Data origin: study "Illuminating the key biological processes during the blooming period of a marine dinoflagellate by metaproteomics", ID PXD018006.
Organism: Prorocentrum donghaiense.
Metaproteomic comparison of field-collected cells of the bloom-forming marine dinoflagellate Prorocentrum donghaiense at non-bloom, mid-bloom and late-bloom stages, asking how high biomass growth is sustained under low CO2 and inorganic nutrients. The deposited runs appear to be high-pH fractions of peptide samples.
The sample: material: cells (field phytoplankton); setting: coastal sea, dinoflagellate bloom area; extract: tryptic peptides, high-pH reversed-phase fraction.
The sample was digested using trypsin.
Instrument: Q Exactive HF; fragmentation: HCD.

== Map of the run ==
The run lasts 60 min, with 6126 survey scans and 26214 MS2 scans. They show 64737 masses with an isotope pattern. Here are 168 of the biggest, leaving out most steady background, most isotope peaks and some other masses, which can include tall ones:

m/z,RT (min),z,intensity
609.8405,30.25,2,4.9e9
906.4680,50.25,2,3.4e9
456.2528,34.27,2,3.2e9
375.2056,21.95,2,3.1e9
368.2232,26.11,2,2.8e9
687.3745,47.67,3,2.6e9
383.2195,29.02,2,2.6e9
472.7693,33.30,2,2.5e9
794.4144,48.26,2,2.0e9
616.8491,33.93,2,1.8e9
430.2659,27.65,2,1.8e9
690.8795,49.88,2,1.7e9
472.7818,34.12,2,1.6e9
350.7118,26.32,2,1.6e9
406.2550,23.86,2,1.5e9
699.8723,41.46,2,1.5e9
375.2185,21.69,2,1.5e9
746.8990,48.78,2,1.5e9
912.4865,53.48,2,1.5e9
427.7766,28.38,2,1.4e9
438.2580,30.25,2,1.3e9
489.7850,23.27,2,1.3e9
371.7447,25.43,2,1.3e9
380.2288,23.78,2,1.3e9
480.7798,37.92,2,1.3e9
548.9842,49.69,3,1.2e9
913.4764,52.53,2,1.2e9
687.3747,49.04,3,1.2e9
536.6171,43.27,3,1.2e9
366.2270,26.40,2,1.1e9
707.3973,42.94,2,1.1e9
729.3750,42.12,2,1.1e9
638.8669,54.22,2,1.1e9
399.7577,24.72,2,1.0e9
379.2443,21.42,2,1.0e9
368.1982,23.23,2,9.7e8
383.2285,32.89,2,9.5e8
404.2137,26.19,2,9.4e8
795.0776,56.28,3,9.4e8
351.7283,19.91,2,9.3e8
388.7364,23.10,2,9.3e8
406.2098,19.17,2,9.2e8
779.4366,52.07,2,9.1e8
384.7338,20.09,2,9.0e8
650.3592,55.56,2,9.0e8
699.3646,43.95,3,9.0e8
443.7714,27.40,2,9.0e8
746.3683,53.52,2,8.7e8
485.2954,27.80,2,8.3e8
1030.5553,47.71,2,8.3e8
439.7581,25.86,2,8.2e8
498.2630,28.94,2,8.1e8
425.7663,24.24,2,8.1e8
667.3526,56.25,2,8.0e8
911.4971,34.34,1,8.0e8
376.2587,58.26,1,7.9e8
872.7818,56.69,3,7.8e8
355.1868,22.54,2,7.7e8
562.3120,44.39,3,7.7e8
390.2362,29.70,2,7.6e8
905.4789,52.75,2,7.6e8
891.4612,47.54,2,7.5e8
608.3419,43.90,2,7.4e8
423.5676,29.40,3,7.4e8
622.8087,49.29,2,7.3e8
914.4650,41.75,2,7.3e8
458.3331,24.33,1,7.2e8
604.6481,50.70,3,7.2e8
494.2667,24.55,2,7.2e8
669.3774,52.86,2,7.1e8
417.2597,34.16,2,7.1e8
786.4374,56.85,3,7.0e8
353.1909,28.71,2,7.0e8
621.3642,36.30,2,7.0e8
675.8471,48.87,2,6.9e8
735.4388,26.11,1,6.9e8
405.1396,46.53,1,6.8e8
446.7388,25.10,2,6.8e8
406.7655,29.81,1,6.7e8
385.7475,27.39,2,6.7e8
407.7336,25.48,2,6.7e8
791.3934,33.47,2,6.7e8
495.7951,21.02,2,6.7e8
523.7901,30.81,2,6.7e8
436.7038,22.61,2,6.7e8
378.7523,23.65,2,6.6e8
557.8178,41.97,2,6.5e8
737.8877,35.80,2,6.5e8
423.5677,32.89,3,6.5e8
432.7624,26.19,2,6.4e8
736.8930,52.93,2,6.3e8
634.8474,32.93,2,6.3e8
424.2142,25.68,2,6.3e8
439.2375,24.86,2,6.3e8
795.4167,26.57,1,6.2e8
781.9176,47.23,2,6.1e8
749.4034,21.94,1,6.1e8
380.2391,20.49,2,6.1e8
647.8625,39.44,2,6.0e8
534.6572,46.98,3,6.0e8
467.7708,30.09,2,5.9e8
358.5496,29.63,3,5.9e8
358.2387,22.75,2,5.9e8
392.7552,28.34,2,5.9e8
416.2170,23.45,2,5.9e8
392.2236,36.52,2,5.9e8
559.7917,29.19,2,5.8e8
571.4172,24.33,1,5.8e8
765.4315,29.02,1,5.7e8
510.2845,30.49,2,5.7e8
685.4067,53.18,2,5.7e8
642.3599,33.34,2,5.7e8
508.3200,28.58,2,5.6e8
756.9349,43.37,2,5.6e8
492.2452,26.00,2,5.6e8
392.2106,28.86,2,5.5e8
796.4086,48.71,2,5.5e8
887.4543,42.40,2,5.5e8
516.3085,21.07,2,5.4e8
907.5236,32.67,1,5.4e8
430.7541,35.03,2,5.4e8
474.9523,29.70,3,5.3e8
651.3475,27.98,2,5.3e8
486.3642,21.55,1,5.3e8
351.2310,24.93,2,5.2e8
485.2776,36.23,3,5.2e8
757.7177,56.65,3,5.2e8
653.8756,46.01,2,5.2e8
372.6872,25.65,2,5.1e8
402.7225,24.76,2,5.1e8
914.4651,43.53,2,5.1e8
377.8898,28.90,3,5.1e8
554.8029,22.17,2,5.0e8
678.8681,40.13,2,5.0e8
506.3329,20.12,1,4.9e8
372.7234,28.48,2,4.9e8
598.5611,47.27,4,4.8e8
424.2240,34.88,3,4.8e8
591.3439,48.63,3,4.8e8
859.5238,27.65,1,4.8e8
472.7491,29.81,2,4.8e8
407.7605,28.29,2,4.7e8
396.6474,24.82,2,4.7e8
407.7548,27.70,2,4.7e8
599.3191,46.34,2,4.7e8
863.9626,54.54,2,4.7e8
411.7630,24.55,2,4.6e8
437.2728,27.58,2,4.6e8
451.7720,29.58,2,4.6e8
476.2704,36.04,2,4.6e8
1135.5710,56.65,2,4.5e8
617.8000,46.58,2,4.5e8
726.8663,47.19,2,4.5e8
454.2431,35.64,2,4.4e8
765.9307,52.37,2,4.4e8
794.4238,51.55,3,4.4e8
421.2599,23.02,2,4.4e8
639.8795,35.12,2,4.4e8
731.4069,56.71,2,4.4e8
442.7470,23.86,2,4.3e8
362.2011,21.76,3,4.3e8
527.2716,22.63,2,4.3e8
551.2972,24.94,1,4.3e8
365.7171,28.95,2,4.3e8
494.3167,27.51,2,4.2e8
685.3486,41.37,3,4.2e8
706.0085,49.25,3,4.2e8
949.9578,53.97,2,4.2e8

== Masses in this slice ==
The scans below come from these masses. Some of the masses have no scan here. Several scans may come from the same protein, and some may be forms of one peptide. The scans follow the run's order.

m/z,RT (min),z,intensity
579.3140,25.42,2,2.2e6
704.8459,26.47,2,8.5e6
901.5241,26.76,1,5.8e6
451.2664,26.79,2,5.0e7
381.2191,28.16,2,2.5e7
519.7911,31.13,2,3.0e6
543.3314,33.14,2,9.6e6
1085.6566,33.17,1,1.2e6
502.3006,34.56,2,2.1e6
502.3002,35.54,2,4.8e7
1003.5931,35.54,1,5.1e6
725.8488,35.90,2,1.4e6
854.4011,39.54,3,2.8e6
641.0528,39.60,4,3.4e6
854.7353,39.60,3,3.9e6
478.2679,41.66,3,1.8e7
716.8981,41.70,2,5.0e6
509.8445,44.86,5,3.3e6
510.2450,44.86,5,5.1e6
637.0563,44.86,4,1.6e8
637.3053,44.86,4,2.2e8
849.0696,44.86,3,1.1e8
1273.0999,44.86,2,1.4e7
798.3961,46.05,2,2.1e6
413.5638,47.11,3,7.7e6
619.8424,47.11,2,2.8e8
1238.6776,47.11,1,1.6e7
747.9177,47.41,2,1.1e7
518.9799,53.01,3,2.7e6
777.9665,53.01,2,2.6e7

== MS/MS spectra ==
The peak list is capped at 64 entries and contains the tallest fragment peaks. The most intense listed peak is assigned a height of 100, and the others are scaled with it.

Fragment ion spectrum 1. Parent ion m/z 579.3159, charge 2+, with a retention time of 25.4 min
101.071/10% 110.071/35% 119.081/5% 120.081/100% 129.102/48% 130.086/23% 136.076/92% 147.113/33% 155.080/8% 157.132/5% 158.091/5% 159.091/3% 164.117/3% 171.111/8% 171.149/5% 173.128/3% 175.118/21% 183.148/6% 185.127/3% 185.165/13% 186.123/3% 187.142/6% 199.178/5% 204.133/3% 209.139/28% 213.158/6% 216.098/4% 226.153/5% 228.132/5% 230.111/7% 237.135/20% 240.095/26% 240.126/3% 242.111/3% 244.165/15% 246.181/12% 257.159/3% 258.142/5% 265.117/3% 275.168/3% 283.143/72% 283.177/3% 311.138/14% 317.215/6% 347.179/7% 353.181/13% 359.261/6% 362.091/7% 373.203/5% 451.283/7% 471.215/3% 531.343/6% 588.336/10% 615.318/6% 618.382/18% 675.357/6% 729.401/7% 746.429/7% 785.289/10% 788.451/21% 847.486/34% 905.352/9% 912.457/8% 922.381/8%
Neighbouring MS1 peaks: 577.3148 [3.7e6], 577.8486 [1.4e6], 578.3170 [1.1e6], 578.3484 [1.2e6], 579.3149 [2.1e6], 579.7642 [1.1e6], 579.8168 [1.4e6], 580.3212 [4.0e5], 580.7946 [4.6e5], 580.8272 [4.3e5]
Peptide call: FYTQSTAIVK (confidence 99%)
What each peak is: 101.07 [imm Q], 120.08 [imm F], 129.10 [y1-H2O], 130.09 [y1-NH3], 136.08 [imm Y], 147.11 [y1], 157.13 [internal-AI-CO], 185.13 [internal-AI], 185.17 [internal-IV-CO], 213.16 [internal-IV], 216.10 [internal-QS], 230.11 [internal-TQ], 246.18 [y2], 265.12 [internal-YT], 283.14 [a2], 311.14 [b2], 359.26 [y3], 531.34 [y5], 618.38 [y6], 729.40 [y7-NH3], 746.43 [y7], 847.49 [y8], 912.46 [b8]

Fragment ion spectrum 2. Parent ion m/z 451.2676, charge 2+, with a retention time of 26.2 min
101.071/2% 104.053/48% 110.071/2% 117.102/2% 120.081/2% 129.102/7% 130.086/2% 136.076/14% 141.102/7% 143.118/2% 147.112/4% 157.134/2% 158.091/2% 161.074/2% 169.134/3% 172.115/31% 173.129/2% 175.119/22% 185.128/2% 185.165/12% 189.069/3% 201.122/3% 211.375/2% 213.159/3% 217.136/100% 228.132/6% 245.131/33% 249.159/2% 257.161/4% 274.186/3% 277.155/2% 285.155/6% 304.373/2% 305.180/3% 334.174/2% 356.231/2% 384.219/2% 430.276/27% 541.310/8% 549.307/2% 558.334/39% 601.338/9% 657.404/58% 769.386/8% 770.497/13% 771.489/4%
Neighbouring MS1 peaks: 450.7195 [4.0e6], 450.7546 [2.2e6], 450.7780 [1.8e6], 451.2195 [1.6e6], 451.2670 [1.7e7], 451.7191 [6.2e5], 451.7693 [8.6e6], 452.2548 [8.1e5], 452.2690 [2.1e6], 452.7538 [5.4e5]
Peptide call: MLVQGVVR (confidence 95%)
What each peak is: 101.07 [imm Q], 104.05 [imm M], 158.09 [y1-NH3], 175.12 [y1], 185.17 [internal-LV-CO], 213.16 [internal-LV], 217.14 [a2], 228.13 [internal-VQ], 245.13 [b2], 257.16 [y2-NH3], 274.19 [y2], 285.16 [internal-VQG], 356.23 [y3-NH3], 430.28 [y4], 541.31 [y5-NH3], 558.33 [y5], 657.40 [y6]

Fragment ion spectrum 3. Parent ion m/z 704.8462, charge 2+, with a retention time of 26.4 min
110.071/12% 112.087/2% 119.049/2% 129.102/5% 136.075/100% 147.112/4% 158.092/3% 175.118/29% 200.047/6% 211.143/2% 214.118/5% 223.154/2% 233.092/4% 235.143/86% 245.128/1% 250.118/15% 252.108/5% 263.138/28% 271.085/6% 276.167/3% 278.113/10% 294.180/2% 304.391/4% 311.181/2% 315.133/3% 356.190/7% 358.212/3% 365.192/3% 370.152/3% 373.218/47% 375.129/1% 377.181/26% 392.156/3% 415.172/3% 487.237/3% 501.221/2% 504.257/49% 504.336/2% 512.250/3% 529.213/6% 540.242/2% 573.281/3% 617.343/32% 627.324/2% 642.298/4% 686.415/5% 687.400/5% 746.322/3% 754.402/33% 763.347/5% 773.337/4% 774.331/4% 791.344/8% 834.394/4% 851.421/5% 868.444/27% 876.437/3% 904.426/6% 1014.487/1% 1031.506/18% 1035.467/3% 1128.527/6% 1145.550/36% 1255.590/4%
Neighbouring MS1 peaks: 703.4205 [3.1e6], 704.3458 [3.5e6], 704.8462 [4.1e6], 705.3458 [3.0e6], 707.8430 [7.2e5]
Peptide call: YVNYNHIMPTR via the M+1 peak (confidence 99%)
What each peak is: 110.07 [imm H], 112.09 [imm R-NH3], 136.08 [imm Y], 158.09 [y1-NH3], 175.12 [y1], 214.12 [internal-VN], 235.14 [a2], 245.13 [b2-H2O], 250.12 [internal-NY-CO], 252.11 [internal-NH], 263.14 [b2], 276.17 [y2], 278.11 [internal-NY], 356.19 [y3-NH3], 365.19 [internal-NHI], 373.22 [y3], 377.18 [b3], 392.16 [internal-NYN], 415.17 [internal-YNH], 487.24 [y4-NH3], 504.26 [y4], 512.25 [a4], 529.21 [internal-NYNH], 540.24 [b4], 573.28 [y9^2], 617.34 [y5], 754.40 [y6], 763.35 [a6], 773.34 [b6-H2O], 791.34 [b6], 851.42 [y7-NH3], 868.44 [y7], 876.44 [a7], 904.43 [b7], 1014.49 [y8-NH3], 1031.51 [y8], 1035.47 [b8], 1128.53 [y9-NH3], 1145.55 [y9]

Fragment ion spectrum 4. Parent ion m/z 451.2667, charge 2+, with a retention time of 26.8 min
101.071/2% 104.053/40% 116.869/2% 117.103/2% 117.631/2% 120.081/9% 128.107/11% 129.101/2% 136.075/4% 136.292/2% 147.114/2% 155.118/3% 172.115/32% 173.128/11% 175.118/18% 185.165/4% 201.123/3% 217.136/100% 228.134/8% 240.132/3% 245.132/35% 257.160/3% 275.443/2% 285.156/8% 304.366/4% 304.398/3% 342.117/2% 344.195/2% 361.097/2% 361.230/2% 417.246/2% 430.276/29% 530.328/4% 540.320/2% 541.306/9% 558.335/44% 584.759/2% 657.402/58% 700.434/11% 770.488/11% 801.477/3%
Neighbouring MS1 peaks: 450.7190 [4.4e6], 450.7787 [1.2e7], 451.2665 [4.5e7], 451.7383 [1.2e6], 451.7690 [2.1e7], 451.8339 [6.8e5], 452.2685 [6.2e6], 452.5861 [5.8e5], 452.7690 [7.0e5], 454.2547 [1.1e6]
The same precursor as scan 2. Shared peaks include that scan's b2, y1, y4, y5 and y6.
Peptide call: MLVQGVVR (confidence 90%)
What each peak is: 101.07 [imm Q], 104.05 [imm M], 175.12 [y1], 217.14 [a2], 228.13 [internal-VQ], 245.13 [b2], 257.16 [y2-NH3], 285.16 [internal-VQG], 344.20 [b3], 430.28 [y4], 541.31 [y5-NH3], 558.34 [y5], 657.40 [y6], 770.49 [y7]

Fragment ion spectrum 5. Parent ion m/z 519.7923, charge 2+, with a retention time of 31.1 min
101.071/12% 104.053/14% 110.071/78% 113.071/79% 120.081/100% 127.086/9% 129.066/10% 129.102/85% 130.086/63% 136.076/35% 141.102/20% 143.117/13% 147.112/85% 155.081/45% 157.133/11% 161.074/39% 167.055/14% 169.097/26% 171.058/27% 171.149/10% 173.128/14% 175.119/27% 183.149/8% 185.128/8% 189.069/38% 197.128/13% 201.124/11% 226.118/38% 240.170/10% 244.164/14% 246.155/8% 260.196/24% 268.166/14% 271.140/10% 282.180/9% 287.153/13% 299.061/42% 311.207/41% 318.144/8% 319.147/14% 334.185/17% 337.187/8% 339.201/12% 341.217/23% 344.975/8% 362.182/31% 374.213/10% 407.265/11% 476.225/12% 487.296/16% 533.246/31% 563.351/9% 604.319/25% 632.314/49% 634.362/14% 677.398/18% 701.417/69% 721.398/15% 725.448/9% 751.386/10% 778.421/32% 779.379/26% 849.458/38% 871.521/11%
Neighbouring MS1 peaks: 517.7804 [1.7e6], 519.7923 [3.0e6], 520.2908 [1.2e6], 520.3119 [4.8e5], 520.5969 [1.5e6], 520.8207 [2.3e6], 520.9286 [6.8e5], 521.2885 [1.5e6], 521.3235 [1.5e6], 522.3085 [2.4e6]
Peptide call: (-17.03)-QLHNGVFLK (confidence 95%)
What each peak is: 101.07 [imm Q], 110.07 [imm H], 120.08 [imm F], 129.10 [y1-H2O], 130.09 [y1-NH3], 147.11 [y1], 197.13 [a2], 260.20 [y2], 271.14 [internal-NGV], 282.18 [y5^2], 334.19 [a3], 339.20 [y6^2], 362.18 [b3], 407.27 [y3], 476.23 [b4], 533.25 [b5], 563.35 [y5], 604.32 [a6], 632.31 [b6], 677.40 [y6], 751.39 [a7], 779.38 [b7]

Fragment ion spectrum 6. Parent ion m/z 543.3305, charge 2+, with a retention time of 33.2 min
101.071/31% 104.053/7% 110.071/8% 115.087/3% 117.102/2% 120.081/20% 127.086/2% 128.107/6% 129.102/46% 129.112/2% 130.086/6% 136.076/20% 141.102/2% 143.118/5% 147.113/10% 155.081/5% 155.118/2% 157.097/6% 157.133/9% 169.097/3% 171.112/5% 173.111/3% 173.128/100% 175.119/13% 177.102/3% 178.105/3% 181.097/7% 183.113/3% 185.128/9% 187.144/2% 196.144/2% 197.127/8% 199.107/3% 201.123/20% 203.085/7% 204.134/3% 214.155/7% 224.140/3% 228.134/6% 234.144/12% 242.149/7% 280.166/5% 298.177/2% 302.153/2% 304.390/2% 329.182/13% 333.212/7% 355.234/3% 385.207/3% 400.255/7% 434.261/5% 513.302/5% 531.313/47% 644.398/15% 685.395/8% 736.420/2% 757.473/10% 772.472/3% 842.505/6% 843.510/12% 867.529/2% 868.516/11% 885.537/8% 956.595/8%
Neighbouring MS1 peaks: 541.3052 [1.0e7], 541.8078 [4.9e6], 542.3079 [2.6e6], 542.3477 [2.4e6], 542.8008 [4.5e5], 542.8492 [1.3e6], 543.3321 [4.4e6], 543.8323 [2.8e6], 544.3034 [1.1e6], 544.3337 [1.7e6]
Peptide call: TVQLLPTVSK (confidence 99%)
What each peak is: 101.07 [imm Q], 129.10 [y1-H2O], 130.09 [y1-NH3], 147.11 [y1], 171.11 [internal-PT-CO], 173.13 [a2], 181.10 [internal-PT-H2O], 183.11 [b2-H2O], 199.11 [internal-PT], 201.12 [b2], 214.16 [internal-QL-CO], 228.13 [internal-VQ], 234.14 [y2], 242.15 [internal-QL], 280.17 [internal-PTV-H2O], 298.18 [internal-PTV], 329.18 [b3], 333.21 [y3], 355.23 [internal-QLL], 385.21 [internal-PTVS], 434.26 [y4], 513.30 [y5-H2O], 531.31 [y5], 644.40 [y6], 736.42 [b7-NH3], 757.47 [y7], 867.53 [y8-H2O], 868.52 [y8-NH3], 885.54 [y8]

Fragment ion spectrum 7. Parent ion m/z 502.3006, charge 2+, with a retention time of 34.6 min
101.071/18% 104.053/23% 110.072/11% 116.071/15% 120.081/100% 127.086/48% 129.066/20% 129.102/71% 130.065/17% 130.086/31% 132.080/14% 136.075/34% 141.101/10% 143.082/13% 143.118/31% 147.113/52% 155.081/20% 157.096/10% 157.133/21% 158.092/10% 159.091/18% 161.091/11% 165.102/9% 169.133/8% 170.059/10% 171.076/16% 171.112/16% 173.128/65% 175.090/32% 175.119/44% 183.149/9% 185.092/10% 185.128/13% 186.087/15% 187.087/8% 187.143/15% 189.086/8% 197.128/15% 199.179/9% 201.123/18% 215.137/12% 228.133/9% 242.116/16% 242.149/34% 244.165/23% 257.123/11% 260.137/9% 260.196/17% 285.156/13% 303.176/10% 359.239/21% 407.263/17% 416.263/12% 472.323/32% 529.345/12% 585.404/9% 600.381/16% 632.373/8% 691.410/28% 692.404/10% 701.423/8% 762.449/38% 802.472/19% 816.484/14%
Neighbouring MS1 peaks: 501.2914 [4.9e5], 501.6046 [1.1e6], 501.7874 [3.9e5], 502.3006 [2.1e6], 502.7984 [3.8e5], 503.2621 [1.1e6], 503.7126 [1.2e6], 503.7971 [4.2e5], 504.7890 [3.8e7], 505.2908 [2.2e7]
Peptide call: AGLAGQVFLK (confidence 90%)
What each peak is: 101.07 [a2], 120.08 [imm F], 129.07 [b2], 129.10 [y1-H2O], 130.09 [y1-NH3], 147.11 [y1], 242.15 [b3], 257.12 [internal-AGQ], 260.20 [y2], 285.16 [internal-GQV], 407.26 [y3], 691.41 [y6], 762.45 [y7]

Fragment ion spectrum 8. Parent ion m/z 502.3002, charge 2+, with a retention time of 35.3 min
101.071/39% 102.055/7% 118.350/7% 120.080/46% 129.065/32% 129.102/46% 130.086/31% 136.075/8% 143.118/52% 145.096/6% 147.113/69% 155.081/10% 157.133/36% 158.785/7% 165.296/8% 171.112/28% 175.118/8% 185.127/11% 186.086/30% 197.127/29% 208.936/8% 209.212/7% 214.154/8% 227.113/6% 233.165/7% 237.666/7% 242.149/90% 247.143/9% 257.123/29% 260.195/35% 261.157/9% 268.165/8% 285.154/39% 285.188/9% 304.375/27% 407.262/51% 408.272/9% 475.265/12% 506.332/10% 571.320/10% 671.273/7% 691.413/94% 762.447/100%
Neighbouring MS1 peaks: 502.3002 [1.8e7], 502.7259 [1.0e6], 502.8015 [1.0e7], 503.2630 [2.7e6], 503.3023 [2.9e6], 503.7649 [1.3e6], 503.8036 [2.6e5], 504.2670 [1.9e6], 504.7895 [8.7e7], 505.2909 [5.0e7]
The same precursor as scan 7. The peaks in common include that scan's b2, b3, y1, y2, y3, y6 and y7.
Peptide call: AGLAGQVFLK (confidence 95%)
What each peak is: 101.07 [a2], 120.08 [imm F], 129.07 [b2], 129.10 [y1-H2O], 130.09 [y1-NH3], 143.12 [internal-GL-CO], 147.11 [y1], 157.13 [internal-LA-CO], 171.11 [internal-GL], 185.13 [internal-LA], 186.09 [internal-GQ], 214.15 [a3], 233.17 [internal-FL-CO], 242.15 [b3], 247.14 [internal-VF], 257.12 [internal-AGQ], 260.20 [y2], 261.16 [internal-FL], 285.15 [internal-GQV], 407.26 [y3], 506.33 [y4], 691.41 [y6], 762.45 [y7]

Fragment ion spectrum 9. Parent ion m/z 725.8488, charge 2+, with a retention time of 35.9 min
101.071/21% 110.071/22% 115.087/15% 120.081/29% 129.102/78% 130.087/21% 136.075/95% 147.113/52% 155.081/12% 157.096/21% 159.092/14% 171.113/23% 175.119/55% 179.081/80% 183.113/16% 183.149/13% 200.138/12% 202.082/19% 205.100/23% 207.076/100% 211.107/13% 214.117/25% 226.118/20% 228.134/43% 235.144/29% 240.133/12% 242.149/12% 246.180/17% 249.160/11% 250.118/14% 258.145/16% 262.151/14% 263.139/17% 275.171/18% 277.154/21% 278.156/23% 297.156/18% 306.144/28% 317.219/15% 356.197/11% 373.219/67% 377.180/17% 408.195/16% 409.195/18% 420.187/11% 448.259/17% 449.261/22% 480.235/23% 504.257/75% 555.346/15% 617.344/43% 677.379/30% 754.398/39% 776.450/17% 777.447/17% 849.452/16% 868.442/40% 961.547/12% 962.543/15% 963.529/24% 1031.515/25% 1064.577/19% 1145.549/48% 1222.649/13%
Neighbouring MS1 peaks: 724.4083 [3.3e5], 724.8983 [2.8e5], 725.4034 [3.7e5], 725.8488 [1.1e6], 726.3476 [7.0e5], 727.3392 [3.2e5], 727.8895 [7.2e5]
Peptide call: (+43.01)-YVNYNHIMPTR (confidence 90%)
What each peak is: 110.07 [imm H], 136.08 [imm Y], 175.12 [y1], 179.08 [a1], 207.08 [b1], 214.12 [internal-VN], 306.14 [b2], 356.20 [y3-NH3], 373.22 [y3], 377.18 [internal-VNY], 420.19 [b3], 504.26 [y4], 617.34 [y5], 754.40 [y6], 868.44 [y7], 1031.52 [y8], 1145.55 [y9]

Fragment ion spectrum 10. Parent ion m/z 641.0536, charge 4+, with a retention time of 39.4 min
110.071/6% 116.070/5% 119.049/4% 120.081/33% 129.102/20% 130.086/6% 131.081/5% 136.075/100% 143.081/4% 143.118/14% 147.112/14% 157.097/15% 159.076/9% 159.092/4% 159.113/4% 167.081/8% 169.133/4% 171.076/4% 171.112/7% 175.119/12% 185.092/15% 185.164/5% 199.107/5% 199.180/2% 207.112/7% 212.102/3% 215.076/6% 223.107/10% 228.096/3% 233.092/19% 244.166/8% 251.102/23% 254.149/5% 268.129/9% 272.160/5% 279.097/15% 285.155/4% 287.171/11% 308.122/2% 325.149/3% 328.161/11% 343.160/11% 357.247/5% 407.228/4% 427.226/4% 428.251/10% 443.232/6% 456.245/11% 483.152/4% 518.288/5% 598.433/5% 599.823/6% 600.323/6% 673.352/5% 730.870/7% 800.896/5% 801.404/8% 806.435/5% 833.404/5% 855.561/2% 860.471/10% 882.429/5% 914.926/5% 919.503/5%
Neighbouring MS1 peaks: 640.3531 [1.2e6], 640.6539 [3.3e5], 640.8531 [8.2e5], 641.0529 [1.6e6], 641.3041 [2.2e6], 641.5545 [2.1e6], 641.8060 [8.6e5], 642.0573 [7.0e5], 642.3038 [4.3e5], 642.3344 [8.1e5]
Peptide call: YDPSTGIYGM(+15.99)DFYVHLSRPGNR (confidence 90%)
What each peak is: 110.07 [imm H], 120.08 [imm F], 136.08 [imm Y], 175.12 [y1], 251.10 [a2], 254.15 [internal-TGI-H2O], 272.16 [internal-TGI], 279.10 [b2], 343.16 [internal-PSTG], 443.23 [y4], 456.25 [internal-PSTGI], 483.15 [internal-YGM(+15.99)D], 518.29 [y9^2], 599.82 [y10^2], 600.32 [y10^2+i], 673.35 [y11^2], 730.87 [y12^2], 919.50 [y8-NH3]

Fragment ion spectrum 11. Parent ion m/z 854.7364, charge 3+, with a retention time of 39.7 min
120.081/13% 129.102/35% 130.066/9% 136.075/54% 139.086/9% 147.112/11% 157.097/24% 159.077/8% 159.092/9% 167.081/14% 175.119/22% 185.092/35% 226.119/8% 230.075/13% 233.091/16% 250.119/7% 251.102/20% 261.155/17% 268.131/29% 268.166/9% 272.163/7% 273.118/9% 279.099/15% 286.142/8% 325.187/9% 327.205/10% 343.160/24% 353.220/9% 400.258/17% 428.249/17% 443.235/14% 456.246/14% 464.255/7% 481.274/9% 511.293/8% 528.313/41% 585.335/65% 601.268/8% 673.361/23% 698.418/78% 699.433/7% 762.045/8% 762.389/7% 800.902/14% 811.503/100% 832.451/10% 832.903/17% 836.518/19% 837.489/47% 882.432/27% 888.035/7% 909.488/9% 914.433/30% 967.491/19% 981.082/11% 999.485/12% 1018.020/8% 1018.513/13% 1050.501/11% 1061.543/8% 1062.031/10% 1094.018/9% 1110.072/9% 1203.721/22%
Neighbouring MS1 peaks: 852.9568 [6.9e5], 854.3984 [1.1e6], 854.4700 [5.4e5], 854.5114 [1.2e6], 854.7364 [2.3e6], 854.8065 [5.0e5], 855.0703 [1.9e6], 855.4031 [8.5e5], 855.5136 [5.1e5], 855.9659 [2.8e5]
Peptide call: YDPSTGIYGM(+15.99)DFYVHLSRPGNR via the M+1 peak (confidence 90%)
What each peak is: 120.08 [imm F], 136.08 [imm Y], 175.12 [y1], 251.10 [a2], 279.10 [b2], 443.24 [y4], 673.36 [y11^2], 800.90 [y14-CH4SO^2], 832.90 [y14^2], 882.43 [y15-CH4SO^2], 914.43 [y15^2], 967.49 [y17-CH4SO^2], 999.49 [y17^2]

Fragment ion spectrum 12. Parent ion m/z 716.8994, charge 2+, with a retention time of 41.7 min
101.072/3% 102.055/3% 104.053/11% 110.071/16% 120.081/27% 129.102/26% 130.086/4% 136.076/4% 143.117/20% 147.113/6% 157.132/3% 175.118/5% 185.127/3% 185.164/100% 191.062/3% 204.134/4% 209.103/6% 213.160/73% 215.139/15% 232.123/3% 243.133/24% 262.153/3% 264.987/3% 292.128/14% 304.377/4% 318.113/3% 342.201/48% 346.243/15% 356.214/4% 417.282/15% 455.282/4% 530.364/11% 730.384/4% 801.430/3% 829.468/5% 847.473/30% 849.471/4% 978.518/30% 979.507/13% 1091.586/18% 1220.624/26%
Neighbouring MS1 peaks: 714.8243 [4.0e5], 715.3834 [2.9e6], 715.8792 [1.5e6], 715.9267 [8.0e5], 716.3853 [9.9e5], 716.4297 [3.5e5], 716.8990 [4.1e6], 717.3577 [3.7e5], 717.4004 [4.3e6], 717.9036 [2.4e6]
Peptide call: VIELMEGMLAK(+14.02)GK (confidence 90%)
What each peak is: 102.06 [imm E], 104.05 [imm M], 129.10 [y1-H2O], 130.09 [y1-NH3], 147.11 [y1], 157.13 [internal-LA-CO], 185.13 [internal-LA], 185.16 [a2], 204.13 [y2], 213.16 [b2], 215.14 [internal-IE-CO], 243.13 [internal-IE], 318.11 [internal-MEG], 342.20 [b3], 346.24 [y3], 356.21 [internal-IEL], 417.28 [y4], 455.28 [b4], 530.36 [y5], 829.47 [y8-H2O], 847.47 [y8], 978.52 [y9], 1091.59 [y10], 1220.62 [y11]

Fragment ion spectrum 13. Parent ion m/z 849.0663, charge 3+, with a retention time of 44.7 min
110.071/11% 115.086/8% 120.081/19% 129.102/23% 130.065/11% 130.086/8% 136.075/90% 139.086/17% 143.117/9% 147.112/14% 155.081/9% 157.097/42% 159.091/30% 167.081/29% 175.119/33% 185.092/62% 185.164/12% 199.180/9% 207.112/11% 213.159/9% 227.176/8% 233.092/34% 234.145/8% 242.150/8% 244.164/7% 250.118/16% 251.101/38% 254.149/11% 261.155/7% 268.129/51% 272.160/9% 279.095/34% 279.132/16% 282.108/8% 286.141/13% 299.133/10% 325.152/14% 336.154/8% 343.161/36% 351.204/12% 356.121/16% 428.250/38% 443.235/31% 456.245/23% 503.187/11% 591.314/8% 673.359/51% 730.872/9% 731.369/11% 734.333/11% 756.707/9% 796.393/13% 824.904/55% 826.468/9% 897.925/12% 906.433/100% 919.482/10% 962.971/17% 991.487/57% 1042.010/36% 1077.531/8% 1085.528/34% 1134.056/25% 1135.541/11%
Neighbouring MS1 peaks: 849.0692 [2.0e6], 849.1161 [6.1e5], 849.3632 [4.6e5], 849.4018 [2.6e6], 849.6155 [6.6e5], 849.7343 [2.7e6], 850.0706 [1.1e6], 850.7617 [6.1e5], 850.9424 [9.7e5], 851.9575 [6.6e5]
Against scan 10, the neutral mass is about 16.01 Da lighter. The peaks in common include that scan's b2, y1, y4, y11^2 and y12^2.
Peptide call: YDPSTGIYGMDFYVHLSRPGNR (confidence 99%)
What each peak is: 110.07 [imm H], 120.08 [imm F], 136.08 [imm Y], 155.08 [internal-PG], 157.10 [internal-PS-CO], 167.08 [internal-PS-H2O], 175.12 [y1], 185.09 [internal-PS], 251.10 [a2], 254.15 [internal-TGI-H2O], 268.13 [internal-PST-H2O], 272.16 [internal-TGI], 279.10 [b2], 286.14 [internal-PST], 343.16 [internal-PSTG], 443.24 [y4], 456.25 [internal-PSTGI], 591.31 [y10-NH3^2], 673.36 [y11^2], 730.87 [y12^2], 731.37 [y12^2+i], 734.33 [b7], 796.39 [y13^2], 824.90 [y14^2], 897.93 [y15-NH3^2], 906.43 [y15^2], 919.48 [y8-NH3], 962.97 [y16^2], 991.49 [y17^2], 1042.01 [y18^2], 1085.53 [y19^2], 1134.06 [y20^2]

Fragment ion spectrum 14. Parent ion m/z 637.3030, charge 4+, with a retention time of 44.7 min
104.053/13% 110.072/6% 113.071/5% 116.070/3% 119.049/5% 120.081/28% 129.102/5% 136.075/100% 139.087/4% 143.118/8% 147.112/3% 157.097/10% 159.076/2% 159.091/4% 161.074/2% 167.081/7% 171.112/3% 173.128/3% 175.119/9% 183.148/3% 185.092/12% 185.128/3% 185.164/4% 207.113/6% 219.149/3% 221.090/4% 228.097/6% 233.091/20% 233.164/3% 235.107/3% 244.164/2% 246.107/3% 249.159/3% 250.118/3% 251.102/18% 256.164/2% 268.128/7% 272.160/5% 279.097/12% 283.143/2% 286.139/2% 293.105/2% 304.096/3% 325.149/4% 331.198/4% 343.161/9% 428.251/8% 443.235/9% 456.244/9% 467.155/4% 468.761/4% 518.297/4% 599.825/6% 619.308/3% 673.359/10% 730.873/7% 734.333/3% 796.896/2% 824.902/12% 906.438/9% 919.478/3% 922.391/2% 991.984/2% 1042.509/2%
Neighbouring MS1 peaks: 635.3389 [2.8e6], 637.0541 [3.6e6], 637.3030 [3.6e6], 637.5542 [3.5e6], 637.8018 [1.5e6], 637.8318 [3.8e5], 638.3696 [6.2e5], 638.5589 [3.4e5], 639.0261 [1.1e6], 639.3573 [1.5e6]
Peptide call: YDPSTGIYGMDFYVHLSRPGNR via the M+1 peak (confidence 90%)
What each peak is: 104.05 [imm M], 110.07 [imm H], 120.08 [imm F], 136.08 [imm Y], 143.12 [internal-GI-CO], 157.10 [internal-PS-CO], 159.08 [internal-TG], 167.08 [internal-PS-H2O], 171.11 [internal-GI], 175.12 [y1], 185.09 [internal-PS], 221.09 [internal-YG], 228.10 [internal-STG-H2O], 246.11 [internal-STG], 251.10 [a2], 268.13 [internal-PST-H2O], 272.16 [internal-TGI], 279.10 [b2], 286.14 [internal-PST], 304.10 [internal-GMD], 343.16 [internal-PSTG], 443.24 [y4], 456.24 [internal-PSTGI], 468.76 [y8^2], 518.30 [y9^2], 599.83 [y10^2], 619.31 [internal-PSTGIY], 673.36 [y11^2], 730.87 [y12^2], 734.33 [b7], 824.90 [y14^2], 906.44 [y15^2], 919.48 [y8-NH3]

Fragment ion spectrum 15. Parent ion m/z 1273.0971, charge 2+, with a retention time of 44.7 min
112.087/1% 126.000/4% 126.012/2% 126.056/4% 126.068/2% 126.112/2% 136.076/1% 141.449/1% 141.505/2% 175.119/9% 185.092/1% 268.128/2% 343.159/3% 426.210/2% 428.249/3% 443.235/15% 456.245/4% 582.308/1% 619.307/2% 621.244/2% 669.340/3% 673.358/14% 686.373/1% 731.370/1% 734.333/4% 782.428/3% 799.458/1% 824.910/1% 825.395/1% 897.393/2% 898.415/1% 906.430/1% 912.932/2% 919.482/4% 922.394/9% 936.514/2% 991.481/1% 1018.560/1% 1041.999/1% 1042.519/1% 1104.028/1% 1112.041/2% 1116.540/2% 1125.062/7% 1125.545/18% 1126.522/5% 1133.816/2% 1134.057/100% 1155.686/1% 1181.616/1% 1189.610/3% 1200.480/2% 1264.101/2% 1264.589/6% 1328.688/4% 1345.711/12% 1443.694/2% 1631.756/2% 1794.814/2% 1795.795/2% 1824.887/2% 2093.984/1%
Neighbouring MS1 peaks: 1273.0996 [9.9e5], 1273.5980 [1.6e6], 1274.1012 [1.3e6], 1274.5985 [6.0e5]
The same neutral mass as scan 13, in a different charge state and at about the same time. Shared peaks include that scan's y1, y4, y11^2, y14^2, y15^2, y17^2, y18^2 and y20^2.
Peptide call: YDPSTGIYGMDFYVHLSRPGNR (confidence 99%)
What each peak is: 112.09 [imm R-NH3], 136.08 [imm Y], 175.12 [y1], 185.09 [internal-PS], 343.16 [internal-PSTG], 426.21 [y4-NH3], 443.24 [y4], 456.25 [internal-PSTGI], 582.31 [y5-NH3], 619.31 [internal-PSTGIY], 621.24 [b6], 669.34 [y6-NH3], 673.36 [y11^2], 686.37 [y6], 734.33 [b7], 782.43 [y7-NH3], 799.46 [y7], 824.91 [y14^2], 897.39 [b8], 906.43 [y15^2], 919.48 [y8-NH3], 936.51 [y8], 991.48 [y17^2], 1018.56 [y9-NH3], 1042.00 [y18^2], 1125.06 [y20-H2O^2], 1125.55 [y20-NH3^2], 1134.06 [y20^2], 1181.62 [y10-NH3], 1200.48 [b11], 1264.10 [parent-H2O^2], 1264.59 [parent-NH3^2], 1328.69 [y11-NH3], 1345.71 [y11], 1443.69 [y12-NH3], 1631.76 [y14-NH3], 1794.81 [y15-NH3]

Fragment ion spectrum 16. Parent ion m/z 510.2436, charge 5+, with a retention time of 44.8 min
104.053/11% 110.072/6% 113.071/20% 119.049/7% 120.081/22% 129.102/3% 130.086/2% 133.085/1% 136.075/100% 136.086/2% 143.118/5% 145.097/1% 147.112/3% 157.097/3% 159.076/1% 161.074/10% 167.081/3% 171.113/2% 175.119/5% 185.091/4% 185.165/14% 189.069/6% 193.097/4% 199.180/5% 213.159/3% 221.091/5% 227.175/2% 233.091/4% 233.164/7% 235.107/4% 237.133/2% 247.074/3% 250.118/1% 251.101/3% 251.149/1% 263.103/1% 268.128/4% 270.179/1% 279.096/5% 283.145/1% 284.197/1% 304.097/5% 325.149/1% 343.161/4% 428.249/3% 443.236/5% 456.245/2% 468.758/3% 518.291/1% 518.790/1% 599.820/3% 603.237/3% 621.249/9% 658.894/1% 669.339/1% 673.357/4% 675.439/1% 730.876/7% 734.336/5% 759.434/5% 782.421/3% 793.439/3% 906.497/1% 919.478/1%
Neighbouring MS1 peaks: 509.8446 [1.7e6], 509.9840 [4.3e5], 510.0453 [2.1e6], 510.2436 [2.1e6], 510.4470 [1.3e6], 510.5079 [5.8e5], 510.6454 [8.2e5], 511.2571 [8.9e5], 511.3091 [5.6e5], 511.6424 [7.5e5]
Peptide call: YDPSTGIYGMDFYVHLSRPGNR via the M+2 peak (confidence 90%)
What each peak is: 104.05 [imm M], 110.07 [imm H], 120.08 [imm F], 136.08 [imm Y], 143.12 [internal-GI-CO], 157.10 [internal-PS-CO], 159.08 [internal-TG], 161.07 [internal-GM-CO], 167.08 [internal-PS-H2O], 171.11 [internal-GI], 175.12 [y1], 185.09 [internal-PS], 189.07 [internal-GM], 193.10 [internal-YG-CO], 221.09 [internal-YG], 235.11 [internal-DF-CO], 237.13 [internal-VH], 247.07 [internal-MD], 251.10 [a2], 251.15 [internal-HL], 263.10 [internal-DF], 279.10 [b2], 304.10 [internal-GMD], 343.16 [internal-PSTG], 443.24 [y4], 456.25 [internal-PSTGI], 468.76 [y8^2], 518.29 [y9^2], 518.79 [y9^2+i], 599.82 [y10^2], 603.24 [b6-H2O], 621.25 [b6], 669.34 [y6-NH3], 673.36 [y11^2], 730.88 [y12^2], 734.34 [b7], 782.42 [y7-NH3], 919.48 [y8-NH3]

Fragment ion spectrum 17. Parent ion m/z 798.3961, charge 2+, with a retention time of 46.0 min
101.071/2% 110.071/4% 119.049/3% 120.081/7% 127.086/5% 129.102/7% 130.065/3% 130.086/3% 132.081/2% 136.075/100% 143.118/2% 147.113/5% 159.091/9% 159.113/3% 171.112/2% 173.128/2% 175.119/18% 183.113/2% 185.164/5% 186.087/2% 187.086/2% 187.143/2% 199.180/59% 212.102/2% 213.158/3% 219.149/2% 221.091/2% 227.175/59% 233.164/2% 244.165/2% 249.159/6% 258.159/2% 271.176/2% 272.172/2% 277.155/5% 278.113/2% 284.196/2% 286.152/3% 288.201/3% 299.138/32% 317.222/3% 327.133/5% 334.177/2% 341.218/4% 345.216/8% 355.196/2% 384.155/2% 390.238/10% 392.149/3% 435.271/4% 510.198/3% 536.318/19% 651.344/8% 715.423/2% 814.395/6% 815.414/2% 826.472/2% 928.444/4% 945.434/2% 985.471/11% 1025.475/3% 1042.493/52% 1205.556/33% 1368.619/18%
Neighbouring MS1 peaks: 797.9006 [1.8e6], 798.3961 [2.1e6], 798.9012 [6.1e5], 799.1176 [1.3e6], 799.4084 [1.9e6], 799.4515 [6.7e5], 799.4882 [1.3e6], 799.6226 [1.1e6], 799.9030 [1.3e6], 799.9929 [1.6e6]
Peptide call: LLYYGGNYDTFLR via the M+1 peak (confidence 99%)
What each peak is: 120.08 [imm F], 136.08 [imm Y], 175.12 [y1], 199.18 [a2], 221.09 [internal-YG], 227.18 [b2], 249.16 [internal-LY-CO], 271.18 [y2-NH3], 277.16 [internal-LY], 278.11 [internal-NY], 288.20 [y2], 299.14 [internal-YY-CO], 327.13 [internal-YY], 384.16 [internal-YYG], 390.24 [b3], 435.27 [y3], 536.32 [y4], 651.34 [y5], 928.44 [y7], 985.47 [y8], 1025.48 [y9-NH3], 1042.49 [y9], 1205.56 [y10], 1368.62 [y11]

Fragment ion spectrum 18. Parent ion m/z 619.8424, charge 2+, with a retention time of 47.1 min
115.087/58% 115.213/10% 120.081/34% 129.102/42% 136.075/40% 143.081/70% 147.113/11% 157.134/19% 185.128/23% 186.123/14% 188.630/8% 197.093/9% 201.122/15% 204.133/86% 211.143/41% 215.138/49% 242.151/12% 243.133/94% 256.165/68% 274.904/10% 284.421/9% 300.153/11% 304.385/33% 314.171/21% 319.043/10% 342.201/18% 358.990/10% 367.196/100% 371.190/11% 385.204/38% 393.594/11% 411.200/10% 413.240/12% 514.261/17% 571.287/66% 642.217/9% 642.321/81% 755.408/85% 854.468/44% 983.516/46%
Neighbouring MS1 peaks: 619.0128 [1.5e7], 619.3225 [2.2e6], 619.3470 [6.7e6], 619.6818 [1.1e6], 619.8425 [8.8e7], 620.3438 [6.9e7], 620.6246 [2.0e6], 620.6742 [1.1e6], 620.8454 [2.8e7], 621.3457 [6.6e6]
Peptide call: AALEVLAGFYGK (confidence 99%)
What each peak is: 115.09 [a2], 120.08 [imm F], 129.10 [y1-H2O], 136.08 [imm Y], 143.08 [b2], 147.11 [y1], 157.13 [internal-AL-CO], 185.13 [internal-AL], 186.12 [y2-H2O], 204.13 [y2], 215.14 [internal-LE-CO], 242.15 [internal-LAG], 243.13 [internal-LE], 256.17 [b3], 314.17 [internal-ALE], 342.20 [internal-LEV], 367.20 [y3], 385.20 [b4], 413.24 [internal-ALEV], 514.26 [y4], 571.29 [y5], 642.32 [y6], 755.41 [y7], 854.47 [y8], 983.52 [y9]

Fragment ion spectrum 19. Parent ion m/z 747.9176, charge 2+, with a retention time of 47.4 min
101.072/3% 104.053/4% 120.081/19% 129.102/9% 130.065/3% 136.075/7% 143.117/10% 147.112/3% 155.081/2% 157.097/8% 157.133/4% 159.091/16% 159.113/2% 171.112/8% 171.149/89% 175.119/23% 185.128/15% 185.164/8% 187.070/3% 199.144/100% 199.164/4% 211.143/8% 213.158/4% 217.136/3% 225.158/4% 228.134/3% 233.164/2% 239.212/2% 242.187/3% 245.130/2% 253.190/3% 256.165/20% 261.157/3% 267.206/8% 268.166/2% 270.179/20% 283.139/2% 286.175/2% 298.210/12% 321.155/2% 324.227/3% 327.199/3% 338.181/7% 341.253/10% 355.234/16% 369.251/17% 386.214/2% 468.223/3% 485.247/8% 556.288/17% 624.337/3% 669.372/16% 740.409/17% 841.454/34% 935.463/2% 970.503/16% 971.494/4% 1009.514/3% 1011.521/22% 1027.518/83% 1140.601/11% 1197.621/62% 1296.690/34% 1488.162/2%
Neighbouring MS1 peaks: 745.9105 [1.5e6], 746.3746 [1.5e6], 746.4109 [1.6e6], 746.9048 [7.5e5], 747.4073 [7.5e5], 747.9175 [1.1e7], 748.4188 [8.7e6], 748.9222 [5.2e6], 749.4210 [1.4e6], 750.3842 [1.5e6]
Peptide call: VVVGLGETALAFYR (confidence 99%)
What each peak is: 120.08 [imm F], 129.10 [internal-VG-CO], 136.08 [imm Y], 143.12 [internal-GL-CO], 157.10 [internal-VG], 157.13 [internal-AL-CO], 171.11 [internal-GL], 171.15 [a2], 175.12 [y1], 185.13 [internal-AL], 187.07 [internal-GE], 199.14 [b2], 228.13 [internal-GLG], 256.17 [internal-VVG], 268.17 [internal-TAL-H2O], 270.18 [internal-VGL], 286.18 [internal-TAL], 298.21 [b3], 321.16 [y2-NH3], 327.20 [internal-VGLG], 338.18 [y2], 355.23 [b4], 369.25 [internal-VVGL], 468.22 [y3-NH3], 485.25 [y3], 556.29 [y4], 669.37 [y5], 740.41 [y6], 841.45 [y7], 970.50 [y8], 1009.51 [y9-H2O], 1027.52 [y9], 1140.60 [y10], 1197.62 [y11], 1296.69 [y12]

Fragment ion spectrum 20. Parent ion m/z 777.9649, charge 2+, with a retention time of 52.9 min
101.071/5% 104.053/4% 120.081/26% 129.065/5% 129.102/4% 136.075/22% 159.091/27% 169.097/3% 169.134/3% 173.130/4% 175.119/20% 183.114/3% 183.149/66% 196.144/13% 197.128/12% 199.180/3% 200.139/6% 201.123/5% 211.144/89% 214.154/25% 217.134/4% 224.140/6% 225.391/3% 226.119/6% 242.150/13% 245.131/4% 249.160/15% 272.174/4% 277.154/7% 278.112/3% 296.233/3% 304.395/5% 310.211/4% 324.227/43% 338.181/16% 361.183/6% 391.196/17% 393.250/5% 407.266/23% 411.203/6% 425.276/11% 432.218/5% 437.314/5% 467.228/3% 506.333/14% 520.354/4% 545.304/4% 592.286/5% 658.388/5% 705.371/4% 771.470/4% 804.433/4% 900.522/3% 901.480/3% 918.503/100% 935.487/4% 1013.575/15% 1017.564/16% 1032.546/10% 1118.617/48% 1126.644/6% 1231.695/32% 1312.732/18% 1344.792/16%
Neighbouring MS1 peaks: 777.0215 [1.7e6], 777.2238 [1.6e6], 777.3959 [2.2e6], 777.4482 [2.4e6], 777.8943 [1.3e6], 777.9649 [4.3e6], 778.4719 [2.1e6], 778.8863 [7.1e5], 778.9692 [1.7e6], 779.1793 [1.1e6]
Peptide call: IPIITVPQLIEYR (confidence 99%)
What each peak is: 101.07 [imm Q], 136.08 [imm Y], 169.13 [internal-VP-CO], 173.13 [internal-TV-CO], 175.12 [y1], 183.11 [internal-TV-H2O], 183.15 [a2], 197.13 [internal-VP], 201.12 [internal-TV], 211.14 [b2], 214.15 [internal-QL-CO], 226.12 [internal-PQ], 242.15 [internal-QL], 296.23 [a3], 324.23 [b3], 338.18 [y2], 425.28 [internal-PIIT], 437.31 [b4], 467.23 [y3], 520.35 [b5-H2O], 804.43 [y6-NH3], 901.48 [y7-NH3], 918.50 [y7], 1017.56 [y8], 1118.62 [y9], 1231.70 [y10], 1344.79 [y11]

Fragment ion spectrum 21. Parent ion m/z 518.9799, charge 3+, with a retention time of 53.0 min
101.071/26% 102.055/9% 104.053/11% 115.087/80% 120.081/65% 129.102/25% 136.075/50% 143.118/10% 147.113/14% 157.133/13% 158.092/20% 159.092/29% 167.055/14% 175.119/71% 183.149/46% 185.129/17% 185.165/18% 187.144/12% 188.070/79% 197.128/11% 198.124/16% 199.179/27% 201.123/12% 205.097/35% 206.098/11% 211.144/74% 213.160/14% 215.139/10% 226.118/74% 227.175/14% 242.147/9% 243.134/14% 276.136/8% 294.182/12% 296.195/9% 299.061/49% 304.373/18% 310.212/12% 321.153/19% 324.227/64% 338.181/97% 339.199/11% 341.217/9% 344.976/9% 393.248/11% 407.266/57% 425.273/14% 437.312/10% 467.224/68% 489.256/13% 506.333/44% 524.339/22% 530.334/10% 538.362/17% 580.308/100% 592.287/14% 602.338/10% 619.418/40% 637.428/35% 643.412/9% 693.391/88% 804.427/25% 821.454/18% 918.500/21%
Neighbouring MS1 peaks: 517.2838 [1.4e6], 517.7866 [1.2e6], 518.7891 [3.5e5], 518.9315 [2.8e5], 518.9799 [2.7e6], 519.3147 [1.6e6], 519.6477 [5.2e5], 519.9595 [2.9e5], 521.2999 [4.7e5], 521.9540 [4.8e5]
The same neutral mass as scan 20, in a different charge state and at about the same time. Shared peaks include scan 20's b2, b3, b4, y1, y2, y3 and y7.
Peptide call: IPIITVPQLIEYR (confidence 99%)
What each peak is: 101.07 [imm Q], 102.06 [imm E], 136.08 [imm Y], 158.09 [y1-NH3], 175.12 [y1], 183.15 [a2], 187.14 [internal-IT-CO], 197.13 [internal-VP], 198.12 [internal-PQ-CO], 199.18 [internal-II-CO], 201.12 [internal-TV], 211.14 [b2], 215.14 [internal-IT], 226.12 [internal-PQ], 227.18 [internal-II], 243.13 [internal-IE], 321.15 [y2-NH3], 324.23 [b3], 338.18 [y2], 339.20 [internal-PQL], 425.27 [internal-PIIT], 437.31 [b4], 467.22 [y3], 524.34 [internal-PIITV], 538.36 [b5], 580.31 [y4], 619.42 [b6-H2O], 637.43 [b6], 693.39 [y5], 804.43 [y6-NH3], 821.45 [y6], 918.50 [y7]

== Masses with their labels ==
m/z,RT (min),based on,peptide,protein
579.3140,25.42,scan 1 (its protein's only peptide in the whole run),FYTQSTAIVK,Glutathione transferase (A0ABN9SMR7) (rests on one peptide)
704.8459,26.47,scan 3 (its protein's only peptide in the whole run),YVNYNHIMPTR via the M+1 peak,60S ribosomal protein L27 (A0ABN9RQH0) (rests on one peptide)
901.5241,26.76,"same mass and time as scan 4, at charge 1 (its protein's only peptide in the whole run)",MLVQGVVR,HTH OST-type domain-containing protein (A0ABN9TU88) (rests on one peptide)
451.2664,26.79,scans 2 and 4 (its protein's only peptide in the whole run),MLVQGVVR,HTH OST-type domain-containing protein (A0ABN9TU88) (rests on one peptide)
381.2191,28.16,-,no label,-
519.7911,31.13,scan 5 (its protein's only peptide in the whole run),(-17.03)-QLHNGVFLK,EF-hand domain-containing protein (A0ABN9UHM9) (rests on one peptide)
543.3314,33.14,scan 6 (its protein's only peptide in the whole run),TVQLLPTVSK,Oxidoreductase molybdopterin-binding domain-containing protein (A0ABN9RGG7) (rests on one peptide)
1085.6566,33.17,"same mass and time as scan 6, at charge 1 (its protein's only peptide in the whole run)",TVQLLPTVSK,Oxidoreductase molybdopterin-binding domain-containing protein (A0ABN9RGG7) (rests on one peptide)
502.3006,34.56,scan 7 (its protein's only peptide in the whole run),AGLAGQVFLK,Uncharacterized protein (A0ABN9V165) (rests on one peptide)
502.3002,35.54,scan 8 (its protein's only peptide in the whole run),AGLAGQVFLK,Uncharacterized protein (A0ABN9V165) (rests on one peptide)
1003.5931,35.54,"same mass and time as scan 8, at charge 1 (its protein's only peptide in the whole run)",AGLAGQVFLK,Uncharacterized protein (A0ABN9V165) (rests on one peptide)
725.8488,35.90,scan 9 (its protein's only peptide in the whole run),(+43.01)-YVNYNHIMPTR,60S ribosomal protein L27 (A0ABN9RQH0) (rests on one peptide)
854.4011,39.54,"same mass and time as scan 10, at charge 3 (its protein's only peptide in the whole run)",YDPSTGIYGM(+15.99)DFYVHLSRPGNR,"50S ribosomal protein L5, chloroplastic (A0ABN9U5U9) (rests on one peptide)"
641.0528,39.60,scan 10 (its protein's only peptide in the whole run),YDPSTGIYGM(+15.99)DFYVHLSRPGNR,"50S ribosomal protein L5, chloroplastic (A0ABN9U5U9) (rests on one peptide)"
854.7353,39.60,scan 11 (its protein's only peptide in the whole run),YDPSTGIYGM(+15.99)DFYVHLSRPGNR via the M+1 peak,"50S ribosomal protein L5, chloroplastic (A0ABN9U5U9) (rests on one peptide)"
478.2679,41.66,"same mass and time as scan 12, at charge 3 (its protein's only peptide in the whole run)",VIELMEGMLAK(+14.02)GK,Uncharacterized protein (A0ABN9VGQ2) (rests on one peptide)
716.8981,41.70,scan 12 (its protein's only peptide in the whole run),VIELMEGMLAK(+14.02)GK,Uncharacterized protein (A0ABN9VGQ2) (rests on one peptide)
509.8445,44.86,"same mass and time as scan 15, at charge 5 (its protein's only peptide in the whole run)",YDPSTGIYGMDFYVHLSRPGNR,"50S ribosomal protein L5, chloroplastic (A0ABN9U5U9) (rests on one peptide)"
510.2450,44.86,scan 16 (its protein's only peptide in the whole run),YDPSTGIYGMDFYVHLSRPGNR via the M+2 peak,"50S ribosomal protein L5, chloroplastic (A0ABN9U5U9) (rests on one peptide)"
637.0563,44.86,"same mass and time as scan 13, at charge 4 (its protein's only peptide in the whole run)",YDPSTGIYGMDFYVHLSRPGNR,"50S ribosomal protein L5, chloroplastic (A0ABN9U5U9) (rests on one peptide)"
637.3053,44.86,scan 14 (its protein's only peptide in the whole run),YDPSTGIYGMDFYVHLSRPGNR via the M+1 peak,"50S ribosomal protein L5, chloroplastic (A0ABN9U5U9) (rests on one peptide)"
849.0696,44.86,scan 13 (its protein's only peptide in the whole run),YDPSTGIYGMDFYVHLSRPGNR,"50S ribosomal protein L5, chloroplastic (A0ABN9U5U9) (rests on one peptide)"
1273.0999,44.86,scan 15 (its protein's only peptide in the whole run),YDPSTGIYGMDFYVHLSRPGNR,"50S ribosomal protein L5, chloroplastic (A0ABN9U5U9) (rests on one peptide)"
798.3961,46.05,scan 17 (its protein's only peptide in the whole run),LLYYGGNYDTFLR via the M+1 peak,ABC transporter domain-containing protein (A0ABN9SEH1) (rests on one peptide)
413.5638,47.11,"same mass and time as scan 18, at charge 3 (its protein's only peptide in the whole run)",AALEVLAGFYGK,Uncharacterized protein (A0ABN9WAM1) (rests on one peptide)
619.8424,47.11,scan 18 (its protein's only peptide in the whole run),AALEVLAGFYGK,Uncharacterized protein (A0ABN9WAM1) (rests on one peptide)
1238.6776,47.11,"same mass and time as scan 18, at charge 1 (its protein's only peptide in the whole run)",AALEVLAGFYGK,Uncharacterized protein (A0ABN9WAM1) (rests on one peptide)
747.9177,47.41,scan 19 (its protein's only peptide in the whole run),VVVGLGETALAFYR,"Cytochrome c oxidase assembly protein COX11, mitochondrial (A0ABN9WZK6) (rests on one peptide)"
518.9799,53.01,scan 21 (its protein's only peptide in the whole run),IPIITVPQLIEYR,"3,4-dihydroxy-2-butanone 4-phosphate synthase (A0ABN9SWX6) (rests on one peptide)"
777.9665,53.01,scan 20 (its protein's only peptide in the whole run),IPIITVPQLIEYR,"3,4-dihydroxy-2-butanone 4-phosphate synthase (A0ABN9SWX6) (rests on one peptide)"